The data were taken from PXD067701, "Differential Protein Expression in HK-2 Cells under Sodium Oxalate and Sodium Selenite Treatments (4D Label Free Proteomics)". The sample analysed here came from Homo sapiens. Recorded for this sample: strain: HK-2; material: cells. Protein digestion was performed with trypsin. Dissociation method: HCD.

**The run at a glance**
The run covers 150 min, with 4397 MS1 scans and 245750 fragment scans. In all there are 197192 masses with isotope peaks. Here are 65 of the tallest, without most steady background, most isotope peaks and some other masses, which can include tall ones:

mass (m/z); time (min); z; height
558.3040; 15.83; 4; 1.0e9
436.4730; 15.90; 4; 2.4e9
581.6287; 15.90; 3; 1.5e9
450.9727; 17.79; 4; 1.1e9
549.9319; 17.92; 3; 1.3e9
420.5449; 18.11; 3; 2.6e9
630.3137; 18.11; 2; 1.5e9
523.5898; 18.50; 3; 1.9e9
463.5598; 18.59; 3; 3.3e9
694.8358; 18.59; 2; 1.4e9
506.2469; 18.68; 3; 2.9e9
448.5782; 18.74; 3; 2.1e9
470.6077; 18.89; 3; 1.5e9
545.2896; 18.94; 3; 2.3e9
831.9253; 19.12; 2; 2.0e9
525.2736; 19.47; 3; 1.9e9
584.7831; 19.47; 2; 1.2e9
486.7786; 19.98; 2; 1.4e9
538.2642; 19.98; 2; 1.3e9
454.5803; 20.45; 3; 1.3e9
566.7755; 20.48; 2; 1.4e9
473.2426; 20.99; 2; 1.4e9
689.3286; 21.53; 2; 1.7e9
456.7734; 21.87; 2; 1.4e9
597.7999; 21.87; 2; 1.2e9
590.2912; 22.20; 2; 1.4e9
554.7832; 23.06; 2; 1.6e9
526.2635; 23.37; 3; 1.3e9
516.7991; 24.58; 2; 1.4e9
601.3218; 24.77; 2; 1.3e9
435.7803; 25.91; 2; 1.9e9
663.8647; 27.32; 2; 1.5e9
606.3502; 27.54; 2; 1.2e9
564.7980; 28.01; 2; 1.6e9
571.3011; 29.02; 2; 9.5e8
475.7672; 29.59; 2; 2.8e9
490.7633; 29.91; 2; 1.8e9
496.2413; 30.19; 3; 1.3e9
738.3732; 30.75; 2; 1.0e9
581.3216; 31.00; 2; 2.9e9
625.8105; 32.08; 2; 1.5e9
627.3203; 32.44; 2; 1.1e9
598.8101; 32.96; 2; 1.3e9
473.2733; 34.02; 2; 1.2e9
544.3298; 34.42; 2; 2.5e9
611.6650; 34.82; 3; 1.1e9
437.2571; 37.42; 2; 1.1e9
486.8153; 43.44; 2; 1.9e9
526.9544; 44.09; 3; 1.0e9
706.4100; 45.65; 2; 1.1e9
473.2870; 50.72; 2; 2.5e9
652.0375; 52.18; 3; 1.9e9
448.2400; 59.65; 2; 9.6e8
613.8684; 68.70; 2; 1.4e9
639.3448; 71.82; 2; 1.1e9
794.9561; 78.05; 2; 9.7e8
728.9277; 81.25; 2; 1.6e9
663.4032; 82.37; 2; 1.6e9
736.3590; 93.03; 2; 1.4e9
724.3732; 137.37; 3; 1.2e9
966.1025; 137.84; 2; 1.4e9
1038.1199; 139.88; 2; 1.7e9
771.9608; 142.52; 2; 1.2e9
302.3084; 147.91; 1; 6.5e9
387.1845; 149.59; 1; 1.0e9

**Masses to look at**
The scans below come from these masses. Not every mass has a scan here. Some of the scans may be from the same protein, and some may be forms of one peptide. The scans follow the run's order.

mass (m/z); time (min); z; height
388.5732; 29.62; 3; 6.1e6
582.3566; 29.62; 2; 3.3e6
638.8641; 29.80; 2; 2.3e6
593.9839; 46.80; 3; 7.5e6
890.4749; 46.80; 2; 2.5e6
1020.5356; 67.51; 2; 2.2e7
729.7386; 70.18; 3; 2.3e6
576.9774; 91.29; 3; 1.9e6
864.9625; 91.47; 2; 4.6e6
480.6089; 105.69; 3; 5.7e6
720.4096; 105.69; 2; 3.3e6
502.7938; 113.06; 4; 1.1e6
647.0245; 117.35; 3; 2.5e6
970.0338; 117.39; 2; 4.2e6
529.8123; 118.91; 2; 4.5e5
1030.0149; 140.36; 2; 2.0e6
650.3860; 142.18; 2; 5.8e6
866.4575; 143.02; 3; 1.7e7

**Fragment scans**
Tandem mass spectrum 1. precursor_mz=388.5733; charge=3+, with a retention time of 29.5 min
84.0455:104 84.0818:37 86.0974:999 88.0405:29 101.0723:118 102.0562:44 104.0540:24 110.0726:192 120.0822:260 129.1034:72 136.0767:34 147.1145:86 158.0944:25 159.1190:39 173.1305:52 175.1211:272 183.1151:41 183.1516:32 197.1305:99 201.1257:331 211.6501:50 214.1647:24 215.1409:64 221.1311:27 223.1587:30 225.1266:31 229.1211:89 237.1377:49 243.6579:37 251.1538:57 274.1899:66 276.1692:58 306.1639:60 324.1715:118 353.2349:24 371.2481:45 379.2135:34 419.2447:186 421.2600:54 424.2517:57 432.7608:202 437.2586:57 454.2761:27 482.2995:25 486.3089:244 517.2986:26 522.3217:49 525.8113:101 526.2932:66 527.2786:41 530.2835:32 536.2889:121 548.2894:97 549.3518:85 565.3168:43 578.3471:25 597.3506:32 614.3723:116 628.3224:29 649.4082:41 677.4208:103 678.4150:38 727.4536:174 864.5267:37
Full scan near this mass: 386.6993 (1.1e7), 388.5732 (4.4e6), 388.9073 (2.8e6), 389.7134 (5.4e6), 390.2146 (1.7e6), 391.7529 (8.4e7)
Interpreted peaks: Q-NH3 immonium at 84.0455; L/I immonium at 86.0974; Q immonium at 101.0723; H immonium at 110.0726; y1-NH3 at 158.0944; a2 at 173.1305; y1 at 175.1211; b2-H2O at 183.1151; int IT-H2O at 197.1305; b2 at 201.1257; int IT at 215.1409; int HL-CO at 223.1587; int VH at 237.1377; y4++ at 243.6579; int HL at 251.1538; y2 at 276.1692; int SVH at 324.1715; y3-H2O at 371.2481; int HLQ at 379.2135; b4-H2O at 419.2447; y7-NH3++ at 424.2517; y7++ at 432.7608; b4 at 437.2586; y8++ at 482.2995; y4 at 486.3089; y9-NH3++ at 517.2986; y9++ at 525.8113; y5 at 614.3723; y6 at 727.4536
Assignment: LSVHLQPITR
Reliability: high

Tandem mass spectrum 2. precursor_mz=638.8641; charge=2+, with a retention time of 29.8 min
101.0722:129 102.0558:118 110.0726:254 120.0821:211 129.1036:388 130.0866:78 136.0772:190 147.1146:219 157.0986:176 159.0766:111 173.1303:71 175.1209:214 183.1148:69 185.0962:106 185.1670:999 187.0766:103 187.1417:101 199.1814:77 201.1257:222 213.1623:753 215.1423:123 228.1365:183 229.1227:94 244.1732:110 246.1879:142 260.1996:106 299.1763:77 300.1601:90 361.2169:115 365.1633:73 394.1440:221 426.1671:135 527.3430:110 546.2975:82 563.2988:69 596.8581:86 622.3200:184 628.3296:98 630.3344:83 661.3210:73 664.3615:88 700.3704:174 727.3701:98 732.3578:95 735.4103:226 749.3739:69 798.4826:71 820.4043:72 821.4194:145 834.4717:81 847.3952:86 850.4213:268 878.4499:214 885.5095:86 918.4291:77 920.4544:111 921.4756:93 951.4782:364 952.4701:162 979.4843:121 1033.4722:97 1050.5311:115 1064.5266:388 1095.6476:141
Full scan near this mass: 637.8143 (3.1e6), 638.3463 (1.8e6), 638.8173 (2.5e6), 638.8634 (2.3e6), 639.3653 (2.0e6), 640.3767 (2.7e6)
Interpreted peaks: E immonium at 102.0558; y1-H2O at 129.1036; y1-NH3 at 130.0866; y1 at 147.1146; a2 at 185.1670; b2 at 213.1623; y2 at 260.1996; y5 at 563.2988; prec-NH3++ at 630.3344; y6 at 664.3615; y8 at 850.4213; y9 at 951.4782
Assignment: VLLTGETSTDLK
Reliability: high

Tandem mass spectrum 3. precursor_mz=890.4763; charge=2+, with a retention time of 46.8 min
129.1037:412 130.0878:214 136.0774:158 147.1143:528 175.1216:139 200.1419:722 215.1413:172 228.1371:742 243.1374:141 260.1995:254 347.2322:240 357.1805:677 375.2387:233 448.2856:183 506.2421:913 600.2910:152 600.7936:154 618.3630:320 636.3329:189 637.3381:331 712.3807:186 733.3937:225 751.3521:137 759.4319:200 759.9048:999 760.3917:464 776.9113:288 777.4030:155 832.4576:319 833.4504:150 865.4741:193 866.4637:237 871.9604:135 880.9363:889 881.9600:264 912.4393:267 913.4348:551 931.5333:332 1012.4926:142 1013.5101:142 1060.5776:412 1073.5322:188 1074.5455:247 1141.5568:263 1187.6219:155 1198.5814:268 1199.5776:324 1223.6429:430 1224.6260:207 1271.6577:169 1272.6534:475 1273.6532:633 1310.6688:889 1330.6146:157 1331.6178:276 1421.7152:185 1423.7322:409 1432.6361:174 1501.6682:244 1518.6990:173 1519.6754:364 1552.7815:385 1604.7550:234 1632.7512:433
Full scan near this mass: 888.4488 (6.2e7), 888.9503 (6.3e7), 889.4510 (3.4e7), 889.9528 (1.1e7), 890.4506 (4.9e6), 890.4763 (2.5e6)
Interpreted peaks: Y immonium at 136.0774; y1 at 175.1216; a2 at 200.1419; int IE-CO at 215.1413; b2 at 228.1371; int IE at 243.1374; b3 at 357.1805; y3 at 375.2387; y5 at 618.3630; b11-NH3++ at 637.3381; y12++ at 712.3807; y6 at 733.3937; y13++ at 776.9113; y7 at 832.4576; y14++ at 833.4504; prec-NH3++ at 881.9600; y8 at 931.5333; y9 at 1060.5776; y10 at 1223.6429; b11-H2O at 1272.6534; b11-NH3 at 1273.6532; y11 at 1310.6688; y13 at 1552.7815
Assignment: NIELSYEVVDKDSIR
Reliability: high

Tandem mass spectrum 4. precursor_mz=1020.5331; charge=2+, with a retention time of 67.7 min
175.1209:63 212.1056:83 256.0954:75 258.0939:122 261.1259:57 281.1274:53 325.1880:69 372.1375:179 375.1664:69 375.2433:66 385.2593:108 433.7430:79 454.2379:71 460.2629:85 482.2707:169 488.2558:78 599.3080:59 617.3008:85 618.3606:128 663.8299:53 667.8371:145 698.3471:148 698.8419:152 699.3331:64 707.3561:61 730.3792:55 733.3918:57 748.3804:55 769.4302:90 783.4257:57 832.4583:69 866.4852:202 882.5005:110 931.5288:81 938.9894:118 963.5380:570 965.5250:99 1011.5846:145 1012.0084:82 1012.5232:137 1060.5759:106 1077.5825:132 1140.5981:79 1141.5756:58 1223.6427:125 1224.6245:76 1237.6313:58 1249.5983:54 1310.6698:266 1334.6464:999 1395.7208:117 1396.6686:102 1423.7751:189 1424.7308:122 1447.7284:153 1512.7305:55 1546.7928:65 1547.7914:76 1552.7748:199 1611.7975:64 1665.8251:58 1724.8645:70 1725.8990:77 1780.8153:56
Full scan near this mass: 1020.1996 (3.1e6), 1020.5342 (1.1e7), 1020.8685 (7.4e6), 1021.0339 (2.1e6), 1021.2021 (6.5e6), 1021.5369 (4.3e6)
Relative to scan 3, this peptide measures about 260.11 Da heavier. The peaks in common include scan 3's y5, y6, y7, y8, y9, y10, y11 and y13. Moved by the same mass: scan 3's b2 to 488.2558 (b4 here), b3 to 617.3008 (b5 here).
Interpreted peaks: y1 at 175.1209; b2 at 261.1259; int PNI at 325.1880; b3 at 375.1664; y3 at 375.2433; a4 at 460.2629; b4 at 488.2558; b5 at 617.3008; y5 at 618.3606; b6 at 730.3792; y6 at 733.3918; y7 at 832.4583; y8 at 931.5288; y16++ at 938.9894; prec-NH3++ at 1012.0084; y9 at 1060.5759; y10 at 1223.6427; y11 at 1310.6698; y12 at 1423.7751; y13 at 1552.7748; b14 at 1665.8251
Assignment: YPNIELSYEVVDKDSIR
Reliability: high
Probably mixed in: ETVKPVEVEEGESVVLPC(+57.02)NPPPSAEPLR [z=3] - y3 at 385.2593; y7 at 769.4302; y8 at 866.4852; b8 at 882.5005; y9 at 963.5380; y10 at 1077.5825

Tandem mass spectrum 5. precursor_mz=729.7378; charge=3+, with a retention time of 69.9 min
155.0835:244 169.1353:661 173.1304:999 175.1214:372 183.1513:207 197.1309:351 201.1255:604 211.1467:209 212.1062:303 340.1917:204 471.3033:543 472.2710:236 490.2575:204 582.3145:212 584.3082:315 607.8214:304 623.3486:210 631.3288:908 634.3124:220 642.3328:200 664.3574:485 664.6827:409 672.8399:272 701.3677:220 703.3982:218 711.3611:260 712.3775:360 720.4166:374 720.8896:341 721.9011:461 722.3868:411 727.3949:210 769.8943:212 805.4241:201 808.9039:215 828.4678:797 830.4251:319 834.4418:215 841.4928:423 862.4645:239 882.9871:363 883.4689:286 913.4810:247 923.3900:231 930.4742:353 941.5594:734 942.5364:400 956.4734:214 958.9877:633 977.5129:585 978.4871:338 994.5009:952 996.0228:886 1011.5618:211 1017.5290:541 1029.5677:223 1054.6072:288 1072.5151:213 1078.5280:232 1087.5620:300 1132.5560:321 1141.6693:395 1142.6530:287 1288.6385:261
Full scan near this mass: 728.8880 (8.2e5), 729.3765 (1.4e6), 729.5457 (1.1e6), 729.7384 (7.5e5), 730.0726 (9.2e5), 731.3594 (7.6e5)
Interpreted peaks: a2 at 169.1353; y1 at 175.1214; b2 at 197.1309; b11-NH3++ at 607.8214; y5 at 642.3328; b12-H2O++ at 664.3574; y12++ at 701.3677; y6-H2O at 711.3611; b13-H2O++ at 720.8896; y13++ at 769.8943; b16-H2O++ at 883.4689; y8 at 956.4734; y17++ at 996.0228; y11 at 1288.6385
Assignment: PVPLELHIQGFNISHTQTR
Reliability: medium

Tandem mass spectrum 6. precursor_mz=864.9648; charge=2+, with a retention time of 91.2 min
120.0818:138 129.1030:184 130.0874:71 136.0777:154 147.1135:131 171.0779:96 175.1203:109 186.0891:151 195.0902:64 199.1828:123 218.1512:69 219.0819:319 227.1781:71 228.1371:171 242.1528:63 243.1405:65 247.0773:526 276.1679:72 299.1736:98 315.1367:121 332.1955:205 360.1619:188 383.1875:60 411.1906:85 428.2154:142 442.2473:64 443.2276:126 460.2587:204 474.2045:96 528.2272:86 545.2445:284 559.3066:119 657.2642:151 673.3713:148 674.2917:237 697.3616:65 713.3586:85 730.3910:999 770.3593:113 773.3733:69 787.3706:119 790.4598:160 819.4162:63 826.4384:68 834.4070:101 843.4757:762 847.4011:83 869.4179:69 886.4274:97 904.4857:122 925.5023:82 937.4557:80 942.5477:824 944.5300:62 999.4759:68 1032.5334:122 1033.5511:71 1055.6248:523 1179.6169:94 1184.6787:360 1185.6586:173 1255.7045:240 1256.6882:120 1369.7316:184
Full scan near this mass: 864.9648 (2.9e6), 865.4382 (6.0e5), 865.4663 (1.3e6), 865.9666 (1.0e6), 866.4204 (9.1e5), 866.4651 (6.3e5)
Interpreted peaks: y1-H2O at 129.1030; y1-NH3 at 130.0874; y1 at 147.1135; int NA at 186.0891; y2 at 218.1512; a2 at 219.0819; int LN at 228.1371; b2 at 247.0773; int LNA at 299.1736; y3 at 332.1955; b3 at 360.1619; int LNAE at 428.2154; y4-H2O at 442.2473; y4-NH3 at 443.2276; y4 at 460.2587; b4 at 474.2045; b5-NH3 at 528.2272; b5 at 545.2445; b6-NH3 at 657.2642; y6 at 673.3713; b6 at 674.2917; y7-NH3 at 713.3586; y7 at 730.3910; b7-NH3 at 770.3593; b7 at 787.3706; y8-NH3 at 826.4384; y8 at 843.4757; b8-NH3 at 869.4179; b8 at 886.4274; y9-NH3 at 925.5023; y9 at 942.5477; y10 at 1055.6248; y11 at 1184.6787; y12 at 1255.7045; y13 at 1369.7316
Assignment: DMLNAEIVLGNVQNAK
Reliability: high

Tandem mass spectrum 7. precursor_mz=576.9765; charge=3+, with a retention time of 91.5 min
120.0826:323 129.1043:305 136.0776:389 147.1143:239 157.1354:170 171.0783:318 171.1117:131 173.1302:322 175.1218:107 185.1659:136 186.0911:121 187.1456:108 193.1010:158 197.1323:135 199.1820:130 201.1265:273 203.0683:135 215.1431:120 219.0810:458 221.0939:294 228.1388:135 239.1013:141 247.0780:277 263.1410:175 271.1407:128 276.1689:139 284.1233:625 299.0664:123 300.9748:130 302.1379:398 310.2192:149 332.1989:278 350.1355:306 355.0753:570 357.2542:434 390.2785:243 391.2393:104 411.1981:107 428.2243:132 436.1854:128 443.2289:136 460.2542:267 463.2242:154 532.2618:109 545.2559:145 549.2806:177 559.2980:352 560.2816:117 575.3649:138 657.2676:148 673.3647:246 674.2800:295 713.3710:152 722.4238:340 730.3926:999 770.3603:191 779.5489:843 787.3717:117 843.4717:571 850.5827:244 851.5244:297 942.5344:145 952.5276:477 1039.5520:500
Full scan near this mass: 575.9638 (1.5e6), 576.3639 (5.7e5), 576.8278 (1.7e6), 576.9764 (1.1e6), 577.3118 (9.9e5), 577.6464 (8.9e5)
Same neutral mass as scan 6, in a different charge state and at about the same time. Shared peaks include scan 6's b7, y1, y3, y4, y6, y7, y8 and y9.
Interpreted peaks: y1-H2O at 129.1043; y1 at 147.1143; y2-NH3 at 201.1265; a2 at 219.0810; b2 at 247.0780; int GNV at 271.1407; y3 at 332.1989; y4-NH3 at 443.2289; y4 at 460.2542; b6-NH3 at 657.2676; y6 at 673.3647; b6 at 674.2800; y7-NH3 at 713.3710; y7 at 730.3926; b7 at 787.3717; y8 at 843.4717; y9 at 942.5344
Assignment: DMLNAEIVLGNVQNAK
Reliability: high

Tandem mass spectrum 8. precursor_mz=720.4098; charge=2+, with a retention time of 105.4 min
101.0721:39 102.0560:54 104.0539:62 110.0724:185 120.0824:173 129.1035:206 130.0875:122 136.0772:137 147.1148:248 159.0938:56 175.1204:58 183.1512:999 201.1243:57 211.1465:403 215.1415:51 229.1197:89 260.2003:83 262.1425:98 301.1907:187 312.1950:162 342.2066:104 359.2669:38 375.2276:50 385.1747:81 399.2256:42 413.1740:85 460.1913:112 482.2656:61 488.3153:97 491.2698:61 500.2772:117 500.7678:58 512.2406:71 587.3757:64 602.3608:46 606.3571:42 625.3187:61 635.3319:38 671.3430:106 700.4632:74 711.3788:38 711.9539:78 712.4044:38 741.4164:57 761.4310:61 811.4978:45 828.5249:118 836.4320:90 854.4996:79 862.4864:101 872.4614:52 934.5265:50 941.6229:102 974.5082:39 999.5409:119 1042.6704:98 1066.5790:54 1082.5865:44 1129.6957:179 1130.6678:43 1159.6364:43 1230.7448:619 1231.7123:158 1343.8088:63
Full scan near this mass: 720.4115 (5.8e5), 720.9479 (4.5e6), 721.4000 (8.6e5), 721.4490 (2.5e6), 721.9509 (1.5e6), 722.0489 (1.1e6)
Interpreted peaks: M immonium at 104.0539; H immonium at 110.0724; y1-H2O at 129.1035; y1-NH3 at 130.0875; y1 at 147.1148; a2 at 201.1243; b2 at 229.1197; y2 at 262.1425; b3 at 342.2066; y3 at 375.2276; y9-H2O++ at 491.2698; y9++ at 500.2772; y11++ at 606.3571; y7 at 761.4310; y8 at 862.4864; y9 at 999.5409
Assignment: LDLVHTAALMLDK
Reliability: high

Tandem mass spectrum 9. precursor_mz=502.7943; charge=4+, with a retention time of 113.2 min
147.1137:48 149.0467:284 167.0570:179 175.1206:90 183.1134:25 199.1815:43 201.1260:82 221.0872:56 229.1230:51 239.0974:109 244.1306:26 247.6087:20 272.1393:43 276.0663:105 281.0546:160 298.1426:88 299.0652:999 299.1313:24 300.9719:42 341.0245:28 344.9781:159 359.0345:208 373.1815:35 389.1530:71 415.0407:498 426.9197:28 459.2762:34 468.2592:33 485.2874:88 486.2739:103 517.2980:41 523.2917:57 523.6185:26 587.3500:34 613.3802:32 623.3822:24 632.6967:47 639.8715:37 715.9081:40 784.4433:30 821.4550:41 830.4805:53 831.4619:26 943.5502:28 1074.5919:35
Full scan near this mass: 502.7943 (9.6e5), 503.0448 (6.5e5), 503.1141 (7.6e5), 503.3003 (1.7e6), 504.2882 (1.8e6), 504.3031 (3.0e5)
Against scan 8, this peptide measures about 568.34 Da heavier. Recurring here: that scan's y1. Shifted by that mass, divided by the ion's charge: that scan's y2 to 830.4805 (y7 here), y3 to 943.5502 (y8 here), y9++ to 784.4433 (y14++ here).
Interpreted peaks: y1 at 147.1137; a2 at 201.1260; y14+++ at 523.2917; y5 at 587.3500; y13++ at 715.9081; y14++ at 784.4433; b8 at 821.4550; y7 at 830.4805; y8 at 943.5502; y9 at 1074.5919
Assignment: LDLVHTAALMLDKNNLVK
Reliability: fairly high

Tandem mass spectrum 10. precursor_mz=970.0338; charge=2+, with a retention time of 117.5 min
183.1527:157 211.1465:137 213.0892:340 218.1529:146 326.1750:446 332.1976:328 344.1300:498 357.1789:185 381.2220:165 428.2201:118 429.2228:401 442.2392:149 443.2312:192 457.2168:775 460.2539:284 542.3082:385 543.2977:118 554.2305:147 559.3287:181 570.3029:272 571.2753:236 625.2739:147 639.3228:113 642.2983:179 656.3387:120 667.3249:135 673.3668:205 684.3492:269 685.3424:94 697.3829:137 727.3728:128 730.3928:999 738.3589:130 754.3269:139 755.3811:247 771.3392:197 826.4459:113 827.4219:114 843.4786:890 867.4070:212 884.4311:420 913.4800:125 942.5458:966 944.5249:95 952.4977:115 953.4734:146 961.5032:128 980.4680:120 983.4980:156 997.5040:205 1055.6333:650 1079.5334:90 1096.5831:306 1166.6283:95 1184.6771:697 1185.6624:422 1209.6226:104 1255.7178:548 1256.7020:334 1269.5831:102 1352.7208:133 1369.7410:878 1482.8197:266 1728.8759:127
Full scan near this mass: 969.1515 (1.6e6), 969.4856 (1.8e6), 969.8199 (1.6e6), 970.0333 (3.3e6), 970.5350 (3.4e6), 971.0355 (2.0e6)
Relative to scan 6, this peptide measures about 210.14 Da heavier. Recurring here: that scan's y6, y7, y8, y9, y10, y11, y12 and y13. Moved by the same mass: that scan's b2 to 457.2168 (b4 here), b3 to 570.3029 (b5 here), b4 to 684.3492 (b6 here), b5 to 755.3811 (b7 here), b6 to 884.4311 (b8 here).
Interpreted peaks: a2 at 183.1527; b2 at 211.1465; int PD at 213.0892; y2 at 218.1529; b3 at 326.1750; y3 at 332.1976; int PDM at 344.1300; int LNAE at 428.2201; a4 at 429.2228; y4-NH3 at 443.2312; b4 at 457.2168; y4 at 460.2539; y5-NH3 at 542.3082; y5 at 559.3287; b5 at 570.3029; int PDMLNA at 642.2983; y6-NH3 at 656.3387; b6-NH3 at 667.3249; y6 at 673.3668; b6 at 684.3492; y7 at 730.3928; b7-NH3 at 738.3589; b7 at 755.3811; y8-NH3 at 826.4459; y8 at 843.4786; b8-NH3 at 867.4070; b8 at 884.4311; y17++ at 913.4800; y9 at 942.5458; prec-NH3++ at 961.5032; b9 at 997.5040; y10 at 1055.6333; b10 at 1096.5831; y11 at 1184.6771; y12 at 1255.7178; y13-NH3 at 1352.7208; y13 at 1369.7410
Assignment: LPDMLNAEIVLGNVQNAK
Reliability: high

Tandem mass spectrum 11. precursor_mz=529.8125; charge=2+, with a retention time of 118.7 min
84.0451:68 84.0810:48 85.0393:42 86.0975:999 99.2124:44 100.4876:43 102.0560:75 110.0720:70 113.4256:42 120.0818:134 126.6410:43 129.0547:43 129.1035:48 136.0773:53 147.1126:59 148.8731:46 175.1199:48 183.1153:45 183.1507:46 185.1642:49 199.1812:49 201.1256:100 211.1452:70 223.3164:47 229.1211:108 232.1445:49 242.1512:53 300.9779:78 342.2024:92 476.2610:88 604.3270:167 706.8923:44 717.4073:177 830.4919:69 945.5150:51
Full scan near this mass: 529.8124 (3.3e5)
Interpreted peaks: Q-NH3 immonium at 84.0451; L/I immonium at 86.0975; y1 at 175.1199; a2 at 201.1256; b2 at 229.1211; y2 at 232.1445; int LQ at 242.1512; b3 at 342.2024; y4 at 476.2610; y5 at 604.3270; y6 at 717.4073; y7 at 830.4919; y8 at 945.5150
Assignment: LDILQMLGR
Reliability: high

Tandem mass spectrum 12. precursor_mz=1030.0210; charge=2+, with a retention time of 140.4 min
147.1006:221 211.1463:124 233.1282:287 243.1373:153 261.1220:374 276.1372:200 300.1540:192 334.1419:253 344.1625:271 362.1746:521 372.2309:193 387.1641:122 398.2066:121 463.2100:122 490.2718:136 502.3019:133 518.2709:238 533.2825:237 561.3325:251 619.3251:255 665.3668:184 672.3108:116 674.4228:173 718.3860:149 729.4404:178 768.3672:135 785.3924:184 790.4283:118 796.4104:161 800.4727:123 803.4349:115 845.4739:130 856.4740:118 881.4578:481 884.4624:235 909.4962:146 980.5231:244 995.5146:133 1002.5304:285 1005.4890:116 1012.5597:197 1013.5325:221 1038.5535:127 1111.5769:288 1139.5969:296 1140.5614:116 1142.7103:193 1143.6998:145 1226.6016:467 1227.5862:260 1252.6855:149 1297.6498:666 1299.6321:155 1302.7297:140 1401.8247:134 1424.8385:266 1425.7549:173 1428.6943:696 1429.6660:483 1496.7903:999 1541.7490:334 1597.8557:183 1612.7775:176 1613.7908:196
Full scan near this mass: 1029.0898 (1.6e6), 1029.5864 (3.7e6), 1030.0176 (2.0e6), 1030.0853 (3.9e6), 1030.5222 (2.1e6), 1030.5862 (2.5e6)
Interpreted peaks: b2 at 243.1373; b3 at 300.1540; a5 at 490.2718; b5 at 518.2709; y6 at 619.3251; y7 at 718.3860; y8 at 881.4578; y9 at 980.5231; y10 at 1111.5769; y11 at 1226.6016; y12 at 1297.6498; y13 at 1428.6943; b14 at 1541.7490; y15 at 1612.7775; y15 iso1 at 1613.7908
Assignment: LEGFALMADMVYVTQSAGR
Reliability: high
Probably mixed in: SGGPVVVLVQLEREEEVTGPVIAPLFPQK [z=3] - y3 at 372.2309; b5 at 398.2066; y6 at 729.4404; y7 at 800.4727

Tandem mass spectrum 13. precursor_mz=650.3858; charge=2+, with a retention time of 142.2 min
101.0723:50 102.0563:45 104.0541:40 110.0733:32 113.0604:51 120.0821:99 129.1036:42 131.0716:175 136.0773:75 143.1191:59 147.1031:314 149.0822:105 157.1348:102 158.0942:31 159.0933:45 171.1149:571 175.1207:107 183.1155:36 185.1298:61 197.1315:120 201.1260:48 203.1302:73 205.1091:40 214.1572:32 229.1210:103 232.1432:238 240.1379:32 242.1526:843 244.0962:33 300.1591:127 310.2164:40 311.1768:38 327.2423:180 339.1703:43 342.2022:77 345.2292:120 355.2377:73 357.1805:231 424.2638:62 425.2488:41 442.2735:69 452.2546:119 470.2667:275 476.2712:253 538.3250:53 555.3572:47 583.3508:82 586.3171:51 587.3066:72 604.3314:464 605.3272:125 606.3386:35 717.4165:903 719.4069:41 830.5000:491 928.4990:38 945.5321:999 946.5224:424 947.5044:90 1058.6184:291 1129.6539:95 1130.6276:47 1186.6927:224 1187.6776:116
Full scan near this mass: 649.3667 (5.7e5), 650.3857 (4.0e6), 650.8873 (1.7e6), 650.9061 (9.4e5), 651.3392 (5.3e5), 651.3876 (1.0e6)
Against scan 11, the neutral mass is about 241.15 Da heavier. The peaks in common include that scan's y1, y2, y4, y5, y6, y7 and y8. Shifted by that mass: scan 11's b2 to 470.2667 (b5 here), b3 to 583.3508 (b6 here).
Interpreted peaks: Q immonium at 101.0723; M immonium at 104.0541; a2 at 143.1191; int AL-CO at 157.1348; y1-NH3 at 158.0942; b2 at 171.1149; y1 at 175.1207; int AL at 185.1298; int LD-CO at 201.1260; a3 at 214.1572; int LD at 229.1210; y2 at 232.1432; b3 at 242.1526; int ALD at 300.1591; a4 at 327.2423; y3 at 345.2292; b4 at 355.2377; int GALD at 357.1805; a5 at 442.2735; b5-H2O at 452.2546; b5 at 470.2667; y4 at 476.2712; a6 at 555.3572; b6 at 583.3508; y5-NH3 at 587.3066; y5 at 604.3314; y6 at 717.4165; y7 at 830.5000; y8-NH3 at 928.4990; y8 at 945.5321; y9 at 1058.6184; y10 at 1129.6539
Assignment: LGALDILQMLGR
Reliability: high

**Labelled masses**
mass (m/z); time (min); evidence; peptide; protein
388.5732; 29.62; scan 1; LSVHLQPITR; SNRNP200
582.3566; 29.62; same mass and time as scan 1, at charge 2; LSVHLQPITR; SNRNP200
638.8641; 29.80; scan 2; VLLTGETSTDLK; SNRNP200
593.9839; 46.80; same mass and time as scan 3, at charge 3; NIELSYEVVDKDSIR; SNRNP200
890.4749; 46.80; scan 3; NIELSYEVVDKDSIR; SNRNP200
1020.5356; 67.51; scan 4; YPNIELSYEVVDKDSIR; SNRNP200
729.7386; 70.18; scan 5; PVPLELHIQGFNISHTQTR (uncertain); SNRNP200, if the peptide is right
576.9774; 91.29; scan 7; DMLNAEIVLGNVQNAK; SNRNP200
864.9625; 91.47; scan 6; DMLNAEIVLGNVQNAK; SNRNP200
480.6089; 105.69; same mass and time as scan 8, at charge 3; LDLVHTAALMLDK; SNRNP200
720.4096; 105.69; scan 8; LDLVHTAALMLDK; SNRNP200
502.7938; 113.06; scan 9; LDLVHTAALMLDKNNLVK; SNRNP200
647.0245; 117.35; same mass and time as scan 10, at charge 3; LPDMLNAEIVLGNVQNAK; SNRNP200
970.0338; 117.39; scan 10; LPDMLNAEIVLGNVQNAK; SNRNP200
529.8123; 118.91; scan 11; LDILQMLGR; SNRNP200
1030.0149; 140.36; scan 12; LEGFALMADMVYVTQSAGR; SNRNP200
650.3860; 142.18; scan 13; LGALDILQMLGR; SNRNP200
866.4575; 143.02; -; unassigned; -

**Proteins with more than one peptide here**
- Scans 1, 2, 3, 4, 6, 7, 8, 9, 10, 11, 12 and 13: 11 peptides of U5 small nuclear ribonucleoprotein 200 kDa helicase (SNRNP200, O75643). These scans cover residues 844-855, 897-914, 954-971, 1072-1090, 1186-1195, 1406-1417 and 2014-2030 of its 2136 residues. Scan 5 may belong here too.